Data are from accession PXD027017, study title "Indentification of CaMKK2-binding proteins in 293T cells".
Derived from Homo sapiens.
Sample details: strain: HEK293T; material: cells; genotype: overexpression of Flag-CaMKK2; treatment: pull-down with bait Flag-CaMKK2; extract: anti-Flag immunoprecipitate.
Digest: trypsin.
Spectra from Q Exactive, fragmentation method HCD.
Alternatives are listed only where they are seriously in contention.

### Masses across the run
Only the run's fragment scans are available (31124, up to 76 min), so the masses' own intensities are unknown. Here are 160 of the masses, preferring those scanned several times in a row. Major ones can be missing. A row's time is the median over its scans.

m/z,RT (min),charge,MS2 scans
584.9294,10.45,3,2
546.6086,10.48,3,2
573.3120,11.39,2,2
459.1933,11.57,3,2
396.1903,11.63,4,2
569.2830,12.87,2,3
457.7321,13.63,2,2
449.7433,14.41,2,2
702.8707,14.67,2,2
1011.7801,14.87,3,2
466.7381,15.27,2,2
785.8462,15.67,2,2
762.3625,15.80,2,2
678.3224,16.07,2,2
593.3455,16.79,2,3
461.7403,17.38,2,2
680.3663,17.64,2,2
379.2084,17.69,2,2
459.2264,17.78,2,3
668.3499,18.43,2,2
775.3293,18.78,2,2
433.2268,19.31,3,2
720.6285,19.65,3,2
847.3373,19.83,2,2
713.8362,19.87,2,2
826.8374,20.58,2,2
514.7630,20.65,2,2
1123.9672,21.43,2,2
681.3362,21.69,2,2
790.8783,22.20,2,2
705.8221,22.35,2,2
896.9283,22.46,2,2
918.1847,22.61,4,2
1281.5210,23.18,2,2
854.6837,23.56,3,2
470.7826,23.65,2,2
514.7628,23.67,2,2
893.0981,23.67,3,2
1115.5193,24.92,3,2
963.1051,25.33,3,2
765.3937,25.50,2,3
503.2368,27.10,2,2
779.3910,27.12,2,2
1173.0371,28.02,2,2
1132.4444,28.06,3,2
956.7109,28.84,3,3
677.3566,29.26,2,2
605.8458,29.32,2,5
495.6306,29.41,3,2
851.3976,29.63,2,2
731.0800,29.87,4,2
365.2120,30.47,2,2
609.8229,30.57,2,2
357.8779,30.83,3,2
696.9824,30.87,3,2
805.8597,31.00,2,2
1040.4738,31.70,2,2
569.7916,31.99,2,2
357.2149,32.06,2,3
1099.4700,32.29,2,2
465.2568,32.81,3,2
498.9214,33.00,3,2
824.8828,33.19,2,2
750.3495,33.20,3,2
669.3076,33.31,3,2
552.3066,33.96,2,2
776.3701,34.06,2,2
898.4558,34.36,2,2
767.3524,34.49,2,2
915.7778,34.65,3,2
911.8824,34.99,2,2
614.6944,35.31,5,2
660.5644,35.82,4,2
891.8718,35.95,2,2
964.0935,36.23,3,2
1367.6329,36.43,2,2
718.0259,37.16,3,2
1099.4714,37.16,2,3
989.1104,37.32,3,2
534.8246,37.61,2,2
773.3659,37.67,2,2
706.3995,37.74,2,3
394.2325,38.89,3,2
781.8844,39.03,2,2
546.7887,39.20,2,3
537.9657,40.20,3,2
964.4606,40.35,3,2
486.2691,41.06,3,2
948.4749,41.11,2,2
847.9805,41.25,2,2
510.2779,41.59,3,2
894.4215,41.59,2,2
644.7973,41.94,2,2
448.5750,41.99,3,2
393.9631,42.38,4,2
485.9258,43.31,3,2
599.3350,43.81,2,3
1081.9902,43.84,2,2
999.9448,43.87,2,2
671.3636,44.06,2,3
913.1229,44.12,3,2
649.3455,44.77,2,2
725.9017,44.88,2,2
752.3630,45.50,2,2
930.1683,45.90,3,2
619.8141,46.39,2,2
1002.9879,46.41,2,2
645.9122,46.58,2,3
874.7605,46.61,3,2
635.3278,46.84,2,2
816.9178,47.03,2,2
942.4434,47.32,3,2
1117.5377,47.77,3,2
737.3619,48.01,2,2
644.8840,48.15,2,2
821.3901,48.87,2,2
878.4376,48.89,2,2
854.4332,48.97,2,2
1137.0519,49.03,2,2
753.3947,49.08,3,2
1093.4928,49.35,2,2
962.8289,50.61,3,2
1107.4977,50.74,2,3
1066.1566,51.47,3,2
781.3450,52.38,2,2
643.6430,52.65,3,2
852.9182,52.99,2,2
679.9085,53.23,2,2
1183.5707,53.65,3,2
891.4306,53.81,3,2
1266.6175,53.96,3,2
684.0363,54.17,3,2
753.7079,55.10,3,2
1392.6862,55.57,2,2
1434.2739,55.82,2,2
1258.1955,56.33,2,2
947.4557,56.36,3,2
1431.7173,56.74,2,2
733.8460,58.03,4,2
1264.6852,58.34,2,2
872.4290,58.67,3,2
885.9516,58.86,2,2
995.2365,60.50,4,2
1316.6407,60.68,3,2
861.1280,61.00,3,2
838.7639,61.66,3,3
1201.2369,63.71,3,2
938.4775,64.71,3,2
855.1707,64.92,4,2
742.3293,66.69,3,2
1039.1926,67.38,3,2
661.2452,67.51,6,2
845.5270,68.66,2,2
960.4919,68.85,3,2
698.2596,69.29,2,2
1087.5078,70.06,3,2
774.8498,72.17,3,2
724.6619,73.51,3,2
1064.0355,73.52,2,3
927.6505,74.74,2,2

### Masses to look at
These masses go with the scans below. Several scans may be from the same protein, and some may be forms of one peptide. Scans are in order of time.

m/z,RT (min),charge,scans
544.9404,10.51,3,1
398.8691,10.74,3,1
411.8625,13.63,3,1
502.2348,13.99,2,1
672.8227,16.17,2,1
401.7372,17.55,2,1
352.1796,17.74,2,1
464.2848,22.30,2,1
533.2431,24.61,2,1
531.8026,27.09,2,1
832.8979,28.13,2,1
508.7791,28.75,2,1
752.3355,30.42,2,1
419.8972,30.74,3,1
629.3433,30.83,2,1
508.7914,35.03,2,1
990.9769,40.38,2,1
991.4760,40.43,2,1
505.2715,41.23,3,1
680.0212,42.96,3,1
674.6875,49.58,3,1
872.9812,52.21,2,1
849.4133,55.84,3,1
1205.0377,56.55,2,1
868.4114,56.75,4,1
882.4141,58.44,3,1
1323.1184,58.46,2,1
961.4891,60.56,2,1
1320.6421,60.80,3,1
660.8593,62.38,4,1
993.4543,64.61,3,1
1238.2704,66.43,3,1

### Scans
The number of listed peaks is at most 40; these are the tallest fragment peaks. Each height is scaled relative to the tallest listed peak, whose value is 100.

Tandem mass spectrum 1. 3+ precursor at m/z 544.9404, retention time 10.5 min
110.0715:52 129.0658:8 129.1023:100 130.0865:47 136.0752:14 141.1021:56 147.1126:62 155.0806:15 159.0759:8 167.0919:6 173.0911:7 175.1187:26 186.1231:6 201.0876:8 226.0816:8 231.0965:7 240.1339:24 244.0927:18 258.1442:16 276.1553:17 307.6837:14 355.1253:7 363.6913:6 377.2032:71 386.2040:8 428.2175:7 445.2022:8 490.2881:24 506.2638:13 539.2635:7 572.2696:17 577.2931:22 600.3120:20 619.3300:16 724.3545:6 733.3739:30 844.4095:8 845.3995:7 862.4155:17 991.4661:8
Labelled peaks: 129.1023 -> y1-H2O | 377.2032 -> y3 | 147.1126 -> y1 | 130.0865 -> y1-NH3 | 733.3739 -> y6 | 490.2881 -> y4 | 244.0927 -> internal EN | 572.2696 -> b9^2 | 862.4155 -> y7 | 276.1553 -> y2 | 619.3300 -> y5 | 258.1442 -> y2-H2O | 991.4661 -> y8 | 844.4095 -> y7-H2O | 201.0876 -> internal EA | 226.0816 -> internal EN-H2O | 386.2040 -> b6^2 | 231.0965 -> internal TE | 539.2635 -> prec-NH3^3 | 173.0911 -> internal EA-CO | 724.3545 -> y12^2 | 186.1231 -> b1
Plausible peptides:
* (+57.02)-KKQEAEENEITEK: leaning, 75%
* K(+57.02)KQEAEENEITEK: doubtful, 10%
Same sequence; the site is what is uncertain.

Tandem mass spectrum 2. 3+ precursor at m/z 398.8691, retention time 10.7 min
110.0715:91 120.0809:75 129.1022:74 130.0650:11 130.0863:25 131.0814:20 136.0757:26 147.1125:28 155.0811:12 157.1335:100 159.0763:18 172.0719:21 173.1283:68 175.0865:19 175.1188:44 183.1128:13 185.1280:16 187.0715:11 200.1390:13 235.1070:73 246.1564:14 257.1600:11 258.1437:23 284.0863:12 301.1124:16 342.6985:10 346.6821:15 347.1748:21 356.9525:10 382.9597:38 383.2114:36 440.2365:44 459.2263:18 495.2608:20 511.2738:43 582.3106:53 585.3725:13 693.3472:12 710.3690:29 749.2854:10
Labelled peaks: 157.1335 -> a2 | 110.0715 -> imm. H | 582.3106 -> y6 | 175.1188 -> y1 | 440.2365 -> y4 | 511.2738 -> y5 | 383.2114 -> y3 | 710.3690 -> y7 | 172.0719 -> internal NG | 347.1748 -> y7-NH3^2 | 159.0763 -> internal GE-CO | 301.1124 -> internal NGE | 185.1280 -> b2 | 246.1564 -> y2 | 693.3472 -> y7-NH3 | 187.0715 -> internal GE
Plausible peptides:
* ALNGEQAAGHAR: confident, 99%

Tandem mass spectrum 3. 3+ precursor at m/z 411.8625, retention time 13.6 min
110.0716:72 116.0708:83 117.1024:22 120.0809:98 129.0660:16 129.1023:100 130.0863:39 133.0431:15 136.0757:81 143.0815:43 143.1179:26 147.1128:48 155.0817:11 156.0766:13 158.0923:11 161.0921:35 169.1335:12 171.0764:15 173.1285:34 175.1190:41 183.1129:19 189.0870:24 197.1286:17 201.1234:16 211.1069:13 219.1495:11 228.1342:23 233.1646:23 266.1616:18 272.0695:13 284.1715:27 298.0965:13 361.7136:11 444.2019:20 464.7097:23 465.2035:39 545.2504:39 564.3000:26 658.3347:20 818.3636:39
Labelled peaks: 129.1023 -> y1-H2O | 110.0716 -> imm. H | 147.1128 -> y1 | 818.3636 -> y6 | 545.2504 -> y4 | 465.2035 -> y7-NH3^2 | 130.0863 -> y1-NH3 | 161.0921 -> a2 | 284.1715 -> y2 | 189.0870 -> b2 | 464.7097 -> y7-H2O^2 | 658.3347 -> y5 | 444.2019 -> y3 | 266.1616 -> y2-H2O | 171.0764 -> b2-H2O | 133.0431 -> imm. C(cam)
Plausible peptides:
* STVQC(+57.02)LTC(+57.02)HK: confident, 99%

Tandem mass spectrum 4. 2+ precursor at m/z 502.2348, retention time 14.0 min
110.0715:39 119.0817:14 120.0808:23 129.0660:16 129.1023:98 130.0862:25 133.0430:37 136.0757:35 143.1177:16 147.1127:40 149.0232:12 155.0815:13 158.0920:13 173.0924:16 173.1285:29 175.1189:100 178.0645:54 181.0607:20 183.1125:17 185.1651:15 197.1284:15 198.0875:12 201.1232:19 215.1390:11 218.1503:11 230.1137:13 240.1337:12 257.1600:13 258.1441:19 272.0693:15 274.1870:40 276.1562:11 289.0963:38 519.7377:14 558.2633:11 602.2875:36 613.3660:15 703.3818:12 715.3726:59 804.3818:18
Labelled peaks: 175.1189 -> y1 | 715.3726 -> y6 | 289.0963 -> b2 | 133.0430 -> a1 | 602.2875 -> y5 | 272.0693 -> b2-NH3 | 158.0920 -> y1-NH3
Plausible peptides:
* C(+57.02)QLTPNDR: fairly confident, 90%

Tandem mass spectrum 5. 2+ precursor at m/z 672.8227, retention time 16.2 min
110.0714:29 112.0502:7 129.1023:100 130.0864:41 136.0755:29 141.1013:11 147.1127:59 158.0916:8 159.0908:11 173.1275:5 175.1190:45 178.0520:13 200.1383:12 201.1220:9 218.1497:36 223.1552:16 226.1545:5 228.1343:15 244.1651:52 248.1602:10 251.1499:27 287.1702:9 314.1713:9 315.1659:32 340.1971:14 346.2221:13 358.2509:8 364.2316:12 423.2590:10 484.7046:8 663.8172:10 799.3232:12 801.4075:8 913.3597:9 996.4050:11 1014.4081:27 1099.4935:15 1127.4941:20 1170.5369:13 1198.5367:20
Labelled peaks: 129.1023 -> y1-H2O | 147.1127 -> y1 | 130.0864 -> y1-NH3 | 218.1497 -> y2 | 1014.4081 -> b10 | 1127.4941 -> b11 | 1198.5367 -> b12 | 1099.4935 -> a11 | 1170.5369 -> a12 | 799.3232 -> b7 | 200.1383 -> y2-H2O | 996.4050 -> b10-H2O | 663.8172 -> prec-H2O^2 | 913.3597 -> b9 | 201.1220 -> y2-NH3
Plausible peptides:
* (-17.03)-QETGREDGGTLAK: fairly confident, 90%

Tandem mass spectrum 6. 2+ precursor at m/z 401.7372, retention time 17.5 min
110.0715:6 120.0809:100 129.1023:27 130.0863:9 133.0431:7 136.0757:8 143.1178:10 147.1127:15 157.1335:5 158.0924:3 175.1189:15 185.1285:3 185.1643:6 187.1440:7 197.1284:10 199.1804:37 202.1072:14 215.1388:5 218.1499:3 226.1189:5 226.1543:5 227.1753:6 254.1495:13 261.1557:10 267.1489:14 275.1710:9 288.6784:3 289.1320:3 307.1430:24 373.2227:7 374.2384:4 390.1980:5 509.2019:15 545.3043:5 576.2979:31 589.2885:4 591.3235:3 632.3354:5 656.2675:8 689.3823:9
Labelled peaks: 199.1804 -> a2 | 576.2979 -> y6 | 129.1023 -> y1-H2O | 147.1127 -> y1 | 275.1710 -> y3 | 130.0863 -> y1-NH3 | 689.3823 -> y7 | 227.1753 -> b2 | 390.1980 -> y4 | 218.1499 -> y2
Plausible peptides:
* IISVDGAK: fairly confident, 95%

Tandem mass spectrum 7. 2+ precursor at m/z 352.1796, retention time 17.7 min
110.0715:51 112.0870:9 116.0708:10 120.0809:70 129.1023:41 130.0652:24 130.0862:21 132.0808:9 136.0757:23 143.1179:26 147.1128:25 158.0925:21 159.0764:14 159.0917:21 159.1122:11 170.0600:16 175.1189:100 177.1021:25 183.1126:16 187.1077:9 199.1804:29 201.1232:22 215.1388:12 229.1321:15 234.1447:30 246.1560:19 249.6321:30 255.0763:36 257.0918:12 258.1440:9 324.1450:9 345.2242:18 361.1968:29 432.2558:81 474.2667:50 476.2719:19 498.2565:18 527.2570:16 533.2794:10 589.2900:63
Labelled peaks: nothing assigned
Plausible peptides: unknown

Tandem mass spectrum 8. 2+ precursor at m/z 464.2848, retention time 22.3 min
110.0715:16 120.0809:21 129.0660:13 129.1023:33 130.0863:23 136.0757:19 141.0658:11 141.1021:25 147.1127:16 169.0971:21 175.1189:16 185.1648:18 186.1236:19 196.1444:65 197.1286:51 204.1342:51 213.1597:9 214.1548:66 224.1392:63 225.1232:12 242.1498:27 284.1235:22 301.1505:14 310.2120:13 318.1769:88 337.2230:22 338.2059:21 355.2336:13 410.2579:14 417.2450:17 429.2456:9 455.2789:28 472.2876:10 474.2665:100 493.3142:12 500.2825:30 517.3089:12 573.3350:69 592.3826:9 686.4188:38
Labelled peaks: 573.3350 -> y5 | 214.1548 -> a2 | 224.1392 -> b2-H2O | 686.4188 -> y6 | 455.2789 -> prec-H2O^2 | 242.1498 -> b2 | 337.2230 -> b3-H2O | 338.2059 -> b3-NH3 | 175.1189 -> y1 | 355.2336 -> b3 | 225.1232 -> b2-NH3 | 472.2876 -> y4
Plausible peptides:
* QLLTPSLR: doubtful, 25%
* QIVLEGLR: doubtful, 10%

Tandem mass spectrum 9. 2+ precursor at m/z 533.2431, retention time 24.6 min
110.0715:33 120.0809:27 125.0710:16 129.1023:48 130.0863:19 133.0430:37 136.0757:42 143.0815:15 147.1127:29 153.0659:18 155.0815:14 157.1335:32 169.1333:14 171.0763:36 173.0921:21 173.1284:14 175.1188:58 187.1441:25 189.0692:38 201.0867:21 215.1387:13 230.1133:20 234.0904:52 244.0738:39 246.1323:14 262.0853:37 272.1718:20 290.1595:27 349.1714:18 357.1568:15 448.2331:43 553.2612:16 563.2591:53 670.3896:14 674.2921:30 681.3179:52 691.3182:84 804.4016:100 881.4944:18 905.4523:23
Labelled peaks: 804.4016 -> y6 | 691.3182 -> y5 | 175.1188 -> y1 | 563.2591 -> y4 | 234.0904 -> a2 | 448.2331 -> y3 | 244.0738 -> b2-H2O | 133.0430 -> a1 | 262.0853 -> b2 | 674.2921 -> y5-NH3 | 187.1441 -> internal TL-CO | 905.4523 -> y7 | 357.1568 -> b3-H2O | 215.1387 -> internal TL
Plausible peptides:
* C(+57.02)TLQDC(+57.02)LR: confident, 99%

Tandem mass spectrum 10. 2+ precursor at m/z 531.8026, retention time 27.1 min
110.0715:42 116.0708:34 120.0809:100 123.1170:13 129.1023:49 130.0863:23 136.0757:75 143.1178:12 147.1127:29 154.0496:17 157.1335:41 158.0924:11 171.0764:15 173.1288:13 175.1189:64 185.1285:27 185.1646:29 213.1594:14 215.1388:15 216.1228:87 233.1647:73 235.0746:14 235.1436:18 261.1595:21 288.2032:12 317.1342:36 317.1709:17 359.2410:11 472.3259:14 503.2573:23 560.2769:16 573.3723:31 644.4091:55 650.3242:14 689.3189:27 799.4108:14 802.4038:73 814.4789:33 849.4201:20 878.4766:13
Labelled peaks: 175.1189 -> y1 | 644.4091 -> y6 | 157.1335 -> a2 | 814.4789 -> y8-CH4SO | 573.3723 -> y5 | 185.1285 -> b2 | 472.3259 -> y4 | 878.4766 -> y8 | 158.0924 -> y1-NH3 | 359.2410 -> y3
Plausible peptides:
* LASM(+15.99)ATLLAR: confident, 99%

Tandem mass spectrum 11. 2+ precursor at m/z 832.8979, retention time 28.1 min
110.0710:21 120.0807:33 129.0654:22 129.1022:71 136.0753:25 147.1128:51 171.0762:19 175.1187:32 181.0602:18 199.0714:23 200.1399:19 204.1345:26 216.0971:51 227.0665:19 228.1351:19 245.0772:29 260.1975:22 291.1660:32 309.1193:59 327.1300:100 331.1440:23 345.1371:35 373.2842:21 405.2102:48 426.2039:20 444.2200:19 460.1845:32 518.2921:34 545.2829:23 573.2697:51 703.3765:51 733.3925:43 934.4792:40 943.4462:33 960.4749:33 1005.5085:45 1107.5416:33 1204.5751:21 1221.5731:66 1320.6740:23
Labelled peaks: 327.1300 -> b3-H2O | 129.1022 -> y1-H2O | 1221.5731 -> y11 | 216.0971 -> internal SQ | 147.1128 -> y1 | 703.3765 -> y7 | 405.2102 -> y4 | 345.1371 -> b3 | 518.2921 -> y5 | 1107.5416 -> y10 | 943.4462 -> y9-NH3 | 960.4749 -> y9 | 120.0807 -> imm. F | 291.1660 -> y3 | 204.1345 -> y2 | 199.0714 -> b2-H2O | 426.2039 -> b4-H2O | 228.1351 -> internal QV | 200.1399 -> internal QV-CO
Plausible peptides:
* ESQVNFQEGQLNSGK: confident, 99%

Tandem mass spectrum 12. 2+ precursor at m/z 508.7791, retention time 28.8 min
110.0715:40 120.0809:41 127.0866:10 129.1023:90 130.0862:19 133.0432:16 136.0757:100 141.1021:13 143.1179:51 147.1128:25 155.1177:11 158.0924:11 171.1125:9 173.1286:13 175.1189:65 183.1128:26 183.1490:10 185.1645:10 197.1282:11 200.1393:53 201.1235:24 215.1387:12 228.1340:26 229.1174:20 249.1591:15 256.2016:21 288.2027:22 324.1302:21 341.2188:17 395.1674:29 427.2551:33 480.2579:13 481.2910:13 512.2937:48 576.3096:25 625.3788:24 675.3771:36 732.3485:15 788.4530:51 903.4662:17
Labelled peaks: 136.0757 -> imm. Y | 175.1189 -> y1 | 512.2937 -> y4 | 110.0715 -> imm. H | 625.3788 -> y5 | 201.1235 -> a2 | 229.1174 -> b2 | 903.4662 -> y7 | 158.0924 -> y1-NH3
Plausible peptides:
* LDYISLHR: confident, 99%

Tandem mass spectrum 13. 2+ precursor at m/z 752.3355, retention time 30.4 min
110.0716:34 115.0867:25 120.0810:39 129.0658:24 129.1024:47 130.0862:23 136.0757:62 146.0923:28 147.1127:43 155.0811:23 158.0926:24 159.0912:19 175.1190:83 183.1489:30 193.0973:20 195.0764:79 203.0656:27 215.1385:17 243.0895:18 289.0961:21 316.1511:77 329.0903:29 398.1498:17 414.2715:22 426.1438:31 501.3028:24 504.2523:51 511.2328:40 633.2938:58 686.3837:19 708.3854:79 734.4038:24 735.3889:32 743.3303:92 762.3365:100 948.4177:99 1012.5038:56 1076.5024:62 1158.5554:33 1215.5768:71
Labelled peaks: 762.3365 -> y8 | 948.4177 -> y9 | 743.3303 -> prec-H2O^2 | 175.1190 -> y1 | 1215.5768 -> y12 | 633.2938 -> y7 | 504.2523 -> y6 | 1158.5554 -> y11 | 426.1438 -> b4-NH3 | 329.0903 -> b3-NH3 | 129.0658 -> internal GA | 158.0926 -> y1-NH3 | 155.0811 -> internal GP | 289.0961 -> b2 | 159.0912 -> imm. W
Plausible peptides:
* QC(+57.02)GPLWEEGGSGAR: confident, 99%
Probably mixed in: SDLIDQM(+15.99)NASGPIK (2+), giving 147.1127 -> y1 | 203.0656 -> b2 | 316.1511 -> b3 | 414.2715 -> y4 | 501.3028 -> y5 | 686.3837 -> y7 | 1076.5024 -> y10

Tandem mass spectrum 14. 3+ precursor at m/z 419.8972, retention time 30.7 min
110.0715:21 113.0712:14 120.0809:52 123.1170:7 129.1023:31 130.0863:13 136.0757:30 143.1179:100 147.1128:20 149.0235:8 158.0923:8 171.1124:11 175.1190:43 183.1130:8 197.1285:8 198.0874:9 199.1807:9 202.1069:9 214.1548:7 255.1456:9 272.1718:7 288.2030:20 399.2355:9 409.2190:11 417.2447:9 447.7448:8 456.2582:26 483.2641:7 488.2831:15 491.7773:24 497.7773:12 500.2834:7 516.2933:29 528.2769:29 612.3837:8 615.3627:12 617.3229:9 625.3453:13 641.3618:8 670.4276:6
Labelled peaks: 175.1190 -> y1 | 528.2769 -> b4 | 288.2030 -> y2 | 488.2831 -> y4 | 417.2447 -> y3 | 617.3229 -> y5 | 399.2355 -> b3 | 641.3618 -> b5 | 158.0923 -> y1-NH3 | 500.2834 -> a4
Plausible peptides:
* RIEELEAELR: confident, 99%

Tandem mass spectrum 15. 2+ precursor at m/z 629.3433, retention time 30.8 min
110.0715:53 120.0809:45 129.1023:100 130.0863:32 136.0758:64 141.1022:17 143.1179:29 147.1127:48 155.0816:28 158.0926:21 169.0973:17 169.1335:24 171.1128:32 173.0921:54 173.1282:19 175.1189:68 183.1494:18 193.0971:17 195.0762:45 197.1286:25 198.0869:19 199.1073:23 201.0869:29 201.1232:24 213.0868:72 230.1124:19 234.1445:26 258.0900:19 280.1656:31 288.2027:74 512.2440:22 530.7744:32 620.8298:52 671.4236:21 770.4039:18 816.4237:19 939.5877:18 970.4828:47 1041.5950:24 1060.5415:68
Labelled peaks: 288.2027 -> y2 | 175.1189 -> y1 | 620.8298 -> prec-NH3^2 | 970.4828 -> b8 | 158.0926 -> y1-NH3 | 770.4039 -> b6
Plausible peptides:
* RIEELEAELR: fairly confident, 90%

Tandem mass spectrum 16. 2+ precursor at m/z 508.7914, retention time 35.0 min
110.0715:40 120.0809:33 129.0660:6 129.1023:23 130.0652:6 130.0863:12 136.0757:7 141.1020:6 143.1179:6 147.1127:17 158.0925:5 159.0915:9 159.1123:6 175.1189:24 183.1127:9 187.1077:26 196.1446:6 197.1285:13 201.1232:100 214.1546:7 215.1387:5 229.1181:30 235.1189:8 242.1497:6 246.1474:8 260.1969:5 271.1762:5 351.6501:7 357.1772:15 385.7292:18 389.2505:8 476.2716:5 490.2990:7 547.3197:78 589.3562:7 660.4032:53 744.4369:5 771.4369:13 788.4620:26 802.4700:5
Labelled peaks: 201.1232 -> a2 | 547.3197 -> y5 | 660.4032 -> y6 | 229.1181 -> b2 | 788.4620 -> y7 | 175.1189 -> y1 | 385.7292 -> y7-H2O^2 | 357.1772 -> b3 | 771.4369 -> y7-NH3 | 197.1285 -> internal TL-H2O | 389.2505 -> y3 | 490.2990 -> y4 | 214.1546 -> internal LQ-CO | 242.1497 -> internal LQ | 158.0925 -> y1-NH3 | 215.1387 -> internal TL | 271.1762 -> y2-NH3
Plausible peptides:
* DLQIGTTLR: confident, 99%

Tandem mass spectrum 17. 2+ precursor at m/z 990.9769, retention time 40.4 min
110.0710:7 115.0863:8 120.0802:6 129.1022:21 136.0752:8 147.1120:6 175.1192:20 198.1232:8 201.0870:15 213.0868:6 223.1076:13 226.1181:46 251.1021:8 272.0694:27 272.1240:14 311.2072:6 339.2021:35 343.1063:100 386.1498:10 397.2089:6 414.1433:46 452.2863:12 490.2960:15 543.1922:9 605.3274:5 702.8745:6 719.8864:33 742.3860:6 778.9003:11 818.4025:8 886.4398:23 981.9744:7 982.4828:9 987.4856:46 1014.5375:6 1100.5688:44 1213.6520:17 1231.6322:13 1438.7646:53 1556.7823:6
Labelled peaks: 175.1192 -> y1 | 1231.6322 -> y10 | 223.1076 -> a2 | 778.9003 -> y13^2 | 982.4828 -> prec-H2O^2 isotope | 251.1021 -> b2 | 136.0752 -> imm. Y | 818.4025 -> y6 | 981.9744 -> prec-H2O^2 | 1556.7823 -> y13
Plausible peptides:
* SYSSPDITQAIQEEEKR: fairly confident, 90%

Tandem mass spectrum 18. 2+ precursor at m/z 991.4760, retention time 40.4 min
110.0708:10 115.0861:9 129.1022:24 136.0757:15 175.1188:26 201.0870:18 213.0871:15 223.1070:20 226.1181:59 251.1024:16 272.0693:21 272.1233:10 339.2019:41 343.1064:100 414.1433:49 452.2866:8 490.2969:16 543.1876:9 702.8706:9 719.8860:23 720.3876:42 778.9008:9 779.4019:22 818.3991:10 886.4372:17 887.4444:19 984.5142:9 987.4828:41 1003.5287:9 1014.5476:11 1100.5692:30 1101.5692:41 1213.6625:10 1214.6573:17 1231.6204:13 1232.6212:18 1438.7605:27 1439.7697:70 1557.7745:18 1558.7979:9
Labelled peaks: 175.1188 -> y1 | 223.1070 -> a2 | 1232.6212 -> y10 | 1557.7745 -> y13 | 251.1024 -> b2 | 136.0757 -> imm. Y | 818.3991 -> y6 | 984.5142 -> y8-H2O
Plausible peptides:
* SYSSPDITQ(+0.98)AIQEEEKR: tentative, 45%
* SYSSPDITQAIQEEEKR isolated at M+1: doubtful, 20%
Deamidation and a 13C precursor both add about 1 Da.

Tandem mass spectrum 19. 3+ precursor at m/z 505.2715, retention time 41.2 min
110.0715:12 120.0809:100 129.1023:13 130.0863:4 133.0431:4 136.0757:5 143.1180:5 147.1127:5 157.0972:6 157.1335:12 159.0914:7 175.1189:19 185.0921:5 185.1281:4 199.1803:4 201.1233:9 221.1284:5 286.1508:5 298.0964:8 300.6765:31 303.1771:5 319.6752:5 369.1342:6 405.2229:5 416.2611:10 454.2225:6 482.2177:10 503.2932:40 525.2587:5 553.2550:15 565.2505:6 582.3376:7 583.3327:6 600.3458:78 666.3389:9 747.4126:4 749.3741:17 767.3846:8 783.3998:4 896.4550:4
Labelled peaks: 120.0809 -> imm. F | 600.3458 -> y5 | 503.2932 -> y4 | 300.6765 -> y5^2 | 175.1189 -> y1 | 749.3741 -> b7-H2O | 553.2550 -> b5 | 157.1335 -> a2 | 110.0715 -> imm. H | 416.2611 -> y3 | 482.2177 -> b4 | 201.1233 -> internal SL | 666.3389 -> b6 | 298.0964 -> internal C(+57.02)H | 767.3846 -> b7 | 582.3376 -> y5-H2O | 369.1342 -> internal C(+57.02)HA | 454.2225 -> a4 | 157.0972 -> internal PS-CO | 303.1771 -> y2 | 286.1508 -> y2-NH3 | 185.0921 -> internal PS | 525.2587 -> a5 | 747.4126 -> y6 | 133.0431 -> imm. C(cam) | 185.1281 -> b2
Plausible peptides:
* ALC(+57.02)HALTFPSLQR: confident, 99%

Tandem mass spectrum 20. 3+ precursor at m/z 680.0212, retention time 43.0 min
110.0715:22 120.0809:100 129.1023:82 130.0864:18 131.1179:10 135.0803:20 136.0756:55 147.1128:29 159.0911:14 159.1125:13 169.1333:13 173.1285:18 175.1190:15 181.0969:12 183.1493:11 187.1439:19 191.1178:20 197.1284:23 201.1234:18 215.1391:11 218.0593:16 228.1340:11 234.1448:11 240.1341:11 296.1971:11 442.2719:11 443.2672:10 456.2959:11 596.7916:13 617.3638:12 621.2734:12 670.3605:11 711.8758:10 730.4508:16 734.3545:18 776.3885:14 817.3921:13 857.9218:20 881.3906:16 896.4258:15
Labelled peaks: 120.0809 -> imm. F | 129.1023 -> y1-H2O | 147.1128 -> y1 | 130.0864 -> y1-NH3 | 734.3545 -> y6 | 881.3906 -> y7 | 817.3921 -> y7-CH4SO | 596.7916 -> y10^2 | 621.2734 -> y5 | 296.1971 -> internal PVV | 443.2672 -> internal PVVF
Plausible peptides:
* STKPVVFSPTLM(+15.99)LTDEEK: fairly confident, 90%

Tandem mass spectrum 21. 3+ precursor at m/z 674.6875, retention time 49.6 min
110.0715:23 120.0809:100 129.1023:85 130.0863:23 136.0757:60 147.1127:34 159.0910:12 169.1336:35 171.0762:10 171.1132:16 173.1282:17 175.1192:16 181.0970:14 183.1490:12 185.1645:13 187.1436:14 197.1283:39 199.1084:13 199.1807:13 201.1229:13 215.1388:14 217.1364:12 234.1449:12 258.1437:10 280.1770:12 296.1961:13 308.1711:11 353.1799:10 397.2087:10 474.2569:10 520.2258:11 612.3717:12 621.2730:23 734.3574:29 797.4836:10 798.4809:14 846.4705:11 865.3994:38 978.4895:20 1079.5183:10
Against scan 20, the neutral mass is about 16.00 Da lighter. The peaks in common include scan 20's y1, y5 and y6. Shifted by that mass: that scan's y7 to 865.3994.
Labelled peaks: 120.0809 -> imm. F | 129.1023 -> y1-H2O | 197.1283 -> internal PV | 865.3994 -> y7 | 169.1336 -> internal PV-CO | 147.1127 -> y1 | 734.3574 -> y6 | 130.0863 -> y1-NH3 | 621.2730 -> y5 | 978.4895 -> y8 | 187.1436 -> internal TL-CO | 215.1388 -> internal TL | 296.1961 -> internal PVV | 199.1084 -> b4-NH3^2 | 612.3717 -> b6 | 520.2258 -> y4 | 846.4705 -> b8 | 258.1437 -> y2-H2O | 171.0762 -> b2-H2O | 397.2087 -> b4-NH3
Plausible peptides:
* STKPVVFSPTLMLTDEEK: confident, 99%

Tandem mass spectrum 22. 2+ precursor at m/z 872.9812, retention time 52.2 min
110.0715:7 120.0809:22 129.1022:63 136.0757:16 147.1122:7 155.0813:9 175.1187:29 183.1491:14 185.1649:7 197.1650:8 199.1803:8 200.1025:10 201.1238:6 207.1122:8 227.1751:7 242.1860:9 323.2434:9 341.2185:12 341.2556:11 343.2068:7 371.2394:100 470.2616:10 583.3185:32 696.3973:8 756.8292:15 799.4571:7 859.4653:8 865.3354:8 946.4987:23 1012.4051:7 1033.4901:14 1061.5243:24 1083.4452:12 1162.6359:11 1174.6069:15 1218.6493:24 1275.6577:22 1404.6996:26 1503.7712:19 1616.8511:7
Labelled peaks: nothing assigned
Plausible peptides: unidentified

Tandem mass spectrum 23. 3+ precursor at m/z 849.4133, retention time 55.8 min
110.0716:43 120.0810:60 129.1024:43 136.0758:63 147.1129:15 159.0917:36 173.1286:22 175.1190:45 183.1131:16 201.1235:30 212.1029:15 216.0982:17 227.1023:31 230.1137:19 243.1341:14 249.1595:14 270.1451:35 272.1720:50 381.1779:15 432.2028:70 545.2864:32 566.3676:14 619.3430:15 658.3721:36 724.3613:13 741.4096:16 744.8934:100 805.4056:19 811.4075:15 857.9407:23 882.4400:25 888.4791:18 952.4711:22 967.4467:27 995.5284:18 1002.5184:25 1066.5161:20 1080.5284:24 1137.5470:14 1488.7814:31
Labelled peaks: 432.2028 -> y3 | 120.0810 -> imm. F | 272.1720 -> y2 | 175.1190 -> y1 | 110.0716 -> imm. H | 658.3721 -> y5 | 545.2864 -> y4 | 201.1235 -> internal TV | 967.4467 -> b9 | 1002.5184 -> y8-CH4SO | 1080.5284 -> b10 | 952.4711 -> y7 | 173.1286 -> internal TV-CO | 1066.5161 -> y8 | 805.4056 -> y6 | 230.1137 -> internal TQ | 888.4791 -> y7-CH4SO | 216.0982 -> internal NT | 183.1131 -> internal TV-H2O | 741.4096 -> y6-CH4SO | 212.1029 -> internal TQ-H2O | 1137.5470 -> b11 | 243.1341 -> internal EL | 724.3613 -> b7
Plausible peptides:
* DTGTVHLNELGNTQNFM(+15.99)LLC(+57.02)PR: confident, 99%

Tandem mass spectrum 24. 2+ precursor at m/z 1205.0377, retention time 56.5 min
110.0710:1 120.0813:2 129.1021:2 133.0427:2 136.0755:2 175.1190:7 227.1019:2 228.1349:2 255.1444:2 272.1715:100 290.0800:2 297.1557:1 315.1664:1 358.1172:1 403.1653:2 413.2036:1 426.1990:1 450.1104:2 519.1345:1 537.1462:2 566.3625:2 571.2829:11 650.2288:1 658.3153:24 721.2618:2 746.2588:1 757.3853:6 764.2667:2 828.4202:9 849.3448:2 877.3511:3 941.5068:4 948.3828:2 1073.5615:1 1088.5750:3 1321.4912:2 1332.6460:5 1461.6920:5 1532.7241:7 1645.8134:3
Labelled peaks: 272.1715 -> y2 | 658.3153 -> y6 | 571.2829 -> y5 | 828.4202 -> y8 | 175.1190 -> y1 | 1532.7241 -> y14 | 757.3853 -> y7 | 1461.6920 -> y13 | 1332.6460 -> y12 | 941.5068 -> y9 | 1088.5750 -> y10 | 1645.8134 -> y15 | 877.3511 -> b8 | 450.1104 -> internal C(+57.02)C(+57.02)E | 764.2667 -> b7 | 255.1444 -> y2-NH3 | 948.3828 -> b9 | 403.1653 -> internal C(+57.02)EL | 537.1462 -> internal SC(+57.02)C(+57.02)E | 290.0800 -> internal C(+57.02)E | 133.0427 -> imm. C(cam) | 120.0813 -> imm. F | 1321.4912 -> b12 | 228.1349 -> b3 | 315.1664 -> b4 | 746.2588 -> b7-H2O | 297.1557 -> b4-H2O
Plausible peptides:
* AGVSC(+57.02)C(+57.02)ELAEEDFLAVSPSDPR: confident, 99%

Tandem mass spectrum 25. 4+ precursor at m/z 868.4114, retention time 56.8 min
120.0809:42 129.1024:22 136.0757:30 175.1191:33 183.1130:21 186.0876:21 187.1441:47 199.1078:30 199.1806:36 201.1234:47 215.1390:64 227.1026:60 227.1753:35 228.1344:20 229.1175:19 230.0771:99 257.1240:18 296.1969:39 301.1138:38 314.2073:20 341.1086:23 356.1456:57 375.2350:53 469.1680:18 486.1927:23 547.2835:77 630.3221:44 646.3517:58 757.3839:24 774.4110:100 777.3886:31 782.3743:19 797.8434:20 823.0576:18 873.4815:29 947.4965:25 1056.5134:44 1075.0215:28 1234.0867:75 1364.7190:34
Labelled peaks: nothing assigned
Plausible peptides: no confident match

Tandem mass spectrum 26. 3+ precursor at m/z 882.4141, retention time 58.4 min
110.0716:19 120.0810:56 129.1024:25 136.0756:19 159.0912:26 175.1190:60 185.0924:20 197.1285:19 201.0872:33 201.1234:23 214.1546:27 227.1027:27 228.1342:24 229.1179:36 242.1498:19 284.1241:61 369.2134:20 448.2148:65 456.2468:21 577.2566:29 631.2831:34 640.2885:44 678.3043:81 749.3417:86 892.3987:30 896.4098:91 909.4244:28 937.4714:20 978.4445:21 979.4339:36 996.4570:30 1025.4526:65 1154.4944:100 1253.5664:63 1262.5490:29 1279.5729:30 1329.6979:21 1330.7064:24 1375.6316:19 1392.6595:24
Labelled peaks: 1154.4944 -> y10 | 896.4098 -> y8 | 749.3417 -> y7 | 678.3043 -> y6 | 448.2148 -> y4 | 1025.4526 -> y9 | 1253.5664 -> y11 | 284.1241 -> internal PEG | 175.1190 -> y1 | 120.0810 -> imm. F | 640.2885 -> b12^2 | 229.1179 -> internal VE | 979.4339 -> b9-NH3 | 631.2831 -> b12-H2O^2 | 201.0872 -> internal AE | 892.3987 -> b8-NH3 | 1279.5729 -> b12 | 996.4570 -> b9 | 577.2566 -> y5 | 1262.5490 -> b12-NH3 | 909.4244 -> b8 | 227.1027 -> internal PE | 214.1546 -> a2 | 1392.6595 -> b13 | 201.1234 -> internal IS | 978.4445 -> b9-H2O | 185.0924 -> internal SP | 242.1498 -> b2 | 110.0716 -> imm. H | 1375.6316 -> b13-NH3
Plausible peptides:
* QLC(+57.02)AEHGISPEGIVEEFATEGTDR: confident, 99%

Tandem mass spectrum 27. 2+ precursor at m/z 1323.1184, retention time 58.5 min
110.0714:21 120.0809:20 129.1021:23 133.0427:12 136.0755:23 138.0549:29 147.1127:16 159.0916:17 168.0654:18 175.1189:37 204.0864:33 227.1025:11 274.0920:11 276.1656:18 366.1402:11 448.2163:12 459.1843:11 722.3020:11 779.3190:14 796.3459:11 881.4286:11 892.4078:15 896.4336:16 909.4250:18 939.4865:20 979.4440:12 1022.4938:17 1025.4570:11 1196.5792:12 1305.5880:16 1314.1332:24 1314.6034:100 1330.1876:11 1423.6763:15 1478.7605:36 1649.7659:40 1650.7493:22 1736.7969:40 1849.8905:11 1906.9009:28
Same neutral mass as scan 26, in a different charge state and at about the same time. Recurring here: scan 26's b8, y1, y4 and y9.
Labelled peaks: 1314.6034 -> prec-NH3^2 | 1649.7659 -> y15 | 1736.7969 -> y16 | 175.1189 -> y1 | 1906.9009 -> y18 | 110.0714 -> imm. H | 120.0809 -> imm. F | 909.4250 -> b8 | 1022.4938 -> y19^2 | 892.4078 -> b8-NH3 | 1423.6763 -> y13 | 779.3190 -> b7-NH3 | 448.2163 -> y4 | 133.0427 -> imm. C(cam) | 979.4440 -> b9-NH3 | 881.4286 -> a8 | 722.3020 -> b6-NH3 | 796.3459 -> b7 | 227.1025 -> internal PE | 1025.4570 -> y9 | 1849.8905 -> y17
Plausible peptides:
* QLC(+57.02)AEHGISPEGIVEEFATEGTDR: fairly confident, 90%

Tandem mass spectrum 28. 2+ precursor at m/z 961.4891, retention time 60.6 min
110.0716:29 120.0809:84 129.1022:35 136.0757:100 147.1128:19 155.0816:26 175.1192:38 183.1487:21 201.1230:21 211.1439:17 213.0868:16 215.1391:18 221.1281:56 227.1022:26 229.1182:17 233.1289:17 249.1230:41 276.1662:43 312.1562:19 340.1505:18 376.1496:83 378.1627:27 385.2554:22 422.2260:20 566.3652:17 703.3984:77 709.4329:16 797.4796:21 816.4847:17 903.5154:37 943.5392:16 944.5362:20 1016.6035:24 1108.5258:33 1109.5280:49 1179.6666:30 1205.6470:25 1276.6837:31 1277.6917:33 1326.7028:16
Labelled peaks: 136.0757 -> imm. Y | 120.0809 -> imm. F | 703.3984 -> y7 | 221.1281 -> a2 | 249.1230 -> b2 | 903.5154 -> y9 | 129.1022 -> y1-H2O | 1179.6666 -> y11 | 378.1627 -> b3 | 1016.6035 -> y10 | 201.1230 -> internal LS | 183.1487 -> internal LP-CO | 422.2260 -> y4 | 147.1128 -> y1 | 816.4847 -> y8 | 211.1439 -> internal LP | 1326.7028 -> y12
Plausible peptides:
* TFEAFM(+15.99)YLSLPLASTSK: confident, 99%

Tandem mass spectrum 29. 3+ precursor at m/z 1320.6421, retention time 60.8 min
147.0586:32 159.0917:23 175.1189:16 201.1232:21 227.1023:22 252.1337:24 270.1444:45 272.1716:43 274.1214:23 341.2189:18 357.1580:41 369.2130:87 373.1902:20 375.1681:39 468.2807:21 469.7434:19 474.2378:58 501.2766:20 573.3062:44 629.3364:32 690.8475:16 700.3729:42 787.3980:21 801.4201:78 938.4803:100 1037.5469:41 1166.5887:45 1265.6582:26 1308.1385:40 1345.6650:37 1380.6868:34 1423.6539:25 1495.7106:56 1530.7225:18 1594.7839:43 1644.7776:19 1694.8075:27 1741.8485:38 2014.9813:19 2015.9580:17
Labelled peaks: 938.4803 -> y8 | 801.4201 -> y7 | 474.2378 -> b4 | 1495.7106 -> y13 | 1166.5887 -> y10 | 573.3062 -> b5 | 1594.7839 -> y14 | 272.1716 -> y2 | 700.3729 -> y6 | 1037.5469 -> y9 | 357.1580 -> b3-H2O | 1308.1385 -> y22^2 | 375.1681 -> b3 | 1741.8485 -> y15 | 1345.6650 -> b12 | 1380.6868 -> y12 | 629.3364 -> y5 | 1265.6582 -> y11 | 159.0917 -> imm. W | 274.1214 -> internal C(+71.04)V | 227.1023 -> internal PE | 201.1232 -> b2 | 787.3980 -> b7 | 501.2766 -> y4 | 373.1902 -> internal C(+71.04)VV | 469.7434 -> y8^2 | 1644.7776 -> y28^2 | 1530.7225 -> y26^2 | 2015.9580 -> b18-NH3 | 690.8475 -> y12^2 | 175.1189 -> y1
Plausible peptides:
* VTC(+71.04)VVVDISKDDPEVQFSWFVDDVEVHTAQTQPR: fairly confident, 90%

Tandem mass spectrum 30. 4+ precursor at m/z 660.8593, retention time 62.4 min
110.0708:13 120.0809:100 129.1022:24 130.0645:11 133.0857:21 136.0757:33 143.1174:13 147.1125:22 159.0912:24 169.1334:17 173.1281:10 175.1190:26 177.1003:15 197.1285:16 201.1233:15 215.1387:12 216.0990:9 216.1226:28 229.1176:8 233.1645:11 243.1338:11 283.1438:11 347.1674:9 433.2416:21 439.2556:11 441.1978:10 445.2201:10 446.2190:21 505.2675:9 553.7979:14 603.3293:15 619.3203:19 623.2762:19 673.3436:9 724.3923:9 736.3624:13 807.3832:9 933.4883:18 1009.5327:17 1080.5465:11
Labelled peaks: 120.0809 -> imm. F | 159.0912 -> imm. W | 129.1022 -> y1-H2O | 147.1125 -> y1 | 433.2416 -> y5 | 619.3203 -> y6 | 933.4883 -> y9 | 169.1334 -> internal VP-CO | 1009.5327 -> b9 | 197.1285 -> internal VP | 603.3293 -> b11^2 | 201.1233 -> internal IS | 553.7979 -> b10^2 | 110.0708 -> imm. H | 215.1387 -> internal LE-CO | 243.1338 -> internal LE | 1080.5465 -> y10 | 439.2556 -> internal PVLE | 173.1281 -> internal IS-CO | 724.3923 -> b13^2 | 505.2675 -> b9^2 | 229.1176 -> internal LD
Plausible peptides:
* KLDHISESVPVLELFSNIWGAGTK: fairly confident, 90%

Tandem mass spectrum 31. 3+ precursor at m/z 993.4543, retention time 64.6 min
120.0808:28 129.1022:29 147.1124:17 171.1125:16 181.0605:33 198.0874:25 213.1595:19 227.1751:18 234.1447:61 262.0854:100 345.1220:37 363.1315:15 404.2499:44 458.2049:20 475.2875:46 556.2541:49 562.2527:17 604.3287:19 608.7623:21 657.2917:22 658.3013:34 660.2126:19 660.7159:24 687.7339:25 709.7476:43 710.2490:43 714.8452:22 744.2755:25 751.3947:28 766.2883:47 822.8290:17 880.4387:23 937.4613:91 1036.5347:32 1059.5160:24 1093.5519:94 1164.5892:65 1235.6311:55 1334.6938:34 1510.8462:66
Labelled peaks: nothing assigned
Plausible peptides: no peptide assigned

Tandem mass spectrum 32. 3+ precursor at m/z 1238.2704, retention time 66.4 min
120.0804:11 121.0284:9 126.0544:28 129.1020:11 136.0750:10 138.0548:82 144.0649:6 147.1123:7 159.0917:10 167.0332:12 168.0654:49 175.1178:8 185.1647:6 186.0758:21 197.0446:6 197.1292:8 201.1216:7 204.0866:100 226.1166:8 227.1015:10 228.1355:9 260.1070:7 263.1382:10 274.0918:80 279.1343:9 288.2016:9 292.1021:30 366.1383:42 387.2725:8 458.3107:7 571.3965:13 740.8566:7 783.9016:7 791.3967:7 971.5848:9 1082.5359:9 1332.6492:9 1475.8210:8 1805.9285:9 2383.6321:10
Labelled peaks: 571.3965 -> y5 | 120.0804 -> imm. F | 136.0750 -> imm. Y | 288.2016 -> y2 | 971.5848 -> y9 | 387.2725 -> y3 | 1475.8210 -> y13 | 175.1178 -> y1 | 458.3107 -> y4 | 260.1070 -> b2
Plausible peptides:
* VC(+57.02)NATGC(+57.02)SDFNLIVQN(+0.98)LEAENYNIESAIIAVLR isolated at M+1: doubtful, 20%
* VC(+57.02)NATGC(+57.02)SDFN(+0.98)LIVQNLEAENYNIESAIIAVLR isolated at M+1: doubtful, 20%
* VC(+57.02)N(+0.98)ATGC(+57.02)SDFNLIVQNLEAENYNIESAIIAVLR isolated at M+1: doubtful, 15%
* VC(+57.02)NATGC(+57.02)SDFNLIVQNLEAENYN(+0.98)IESAIIAVLR isolated at M+1: doubtful, 10%

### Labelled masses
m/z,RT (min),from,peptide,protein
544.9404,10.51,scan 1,(+57.02)-KKQEAEENEITEK (site uncertain),USP8
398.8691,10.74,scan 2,ALNGEQAAGHAR,SIPA1
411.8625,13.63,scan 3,STVQC(+57.02)LTC(+57.02)HK,USP8
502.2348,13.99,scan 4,C(+57.02)QLTPNDR,ILKAP
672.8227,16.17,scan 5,(-17.03)-QETGREDGGTLAK,USP8
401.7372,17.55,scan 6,IISVDGAK,HOMER2
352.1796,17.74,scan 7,unassigned,-
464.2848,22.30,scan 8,QLLTPSLR (only a guess),-
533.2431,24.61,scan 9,C(+57.02)TLQDC(+57.02)LR,USP8
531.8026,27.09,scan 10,LASM(+15.99)ATLLAR,NSUN5
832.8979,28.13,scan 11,ESQVNFQEGQLNSGK,CENPF
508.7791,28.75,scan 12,LDYISLHR,IDUA
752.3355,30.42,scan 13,QC(+57.02)GPLWEEGGSGAR,OTUD3
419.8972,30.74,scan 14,RIEELEAELR,HOMER2
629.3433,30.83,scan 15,RIEELEAELR,HOMER2
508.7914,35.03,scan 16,DLQIGTTLR,USP8
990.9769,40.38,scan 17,SYSSPDITQAIQEEEKR,USP8
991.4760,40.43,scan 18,SYSSPDITQ(+0.98)AIQEEEKR (only a guess),"USP8, if the peptide is right"
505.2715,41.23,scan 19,ALC(+57.02)HALTFPSLQR,NSUN5 (or a close relative)
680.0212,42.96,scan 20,STKPVVFSPTLM(+15.99)LTDEEK,USP8
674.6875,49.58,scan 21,STKPVVFSPTLMLTDEEK,USP8
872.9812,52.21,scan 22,unassigned,-
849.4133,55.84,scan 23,DTGTVHLNELGNTQNFM(+15.99)LLC(+57.02)PR,TSR1
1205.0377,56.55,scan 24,AGVSC(+57.02)C(+57.02)ELAEEDFLAVSPSDPR,NSUN5
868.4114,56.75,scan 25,unassigned,-
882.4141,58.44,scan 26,QLC(+57.02)AEHGISPEGIVEEFATEGTDR,TUBG1 (or a close relative)
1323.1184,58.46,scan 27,QLC(+57.02)AEHGISPEGIVEEFATEGTDR,TUBG1 (or a close relative)
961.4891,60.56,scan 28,TFEAFM(+15.99)YLSLPLASTSK,USP8
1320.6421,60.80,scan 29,VTC(+71.04)VVVDISKDDPEVQFSWFVDDVEVHTAQTQPR,-
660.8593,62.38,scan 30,KLDHISESVPVLELFSNIWGAGTK,POLL
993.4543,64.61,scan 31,unassigned,-
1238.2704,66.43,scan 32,VC(+57.02)NATGC(+57.02)SDFNLIVQN(+0.98)LEAENYNIESAIIAVLR isolated at M+1 (only a guess),"OTUD3, if the peptide is right"

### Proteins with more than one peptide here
- Scans 1, 3, 5, 9, 16, 17, 20, 21 and 28: 8 peptides of Ubiquitin carboxyl-terminal hydrolase 8 (USP8, P40818). These scans cover residues 139-151, 267-275, 445-462, 505-517, 716-732, 932-941 and 945-969 of its 1118 residues. Scan 18 may belong here too.
- Scans 6, 14 and 15: 2 peptides of Homer protein homolog 2 (HOMER2, Q9NSB8). These scans cover residues 47-54 and 252-261 of its 354 residues.
- Scans 10, 19 and 24: 3 peptides of 28S rRNA (cytosine-C(5))-methyltransferase (NSUN5, Q96P11). These scans cover residues 264-295 and 341-353 of its 429 residues. 1 of the peptides could also come from a close relative.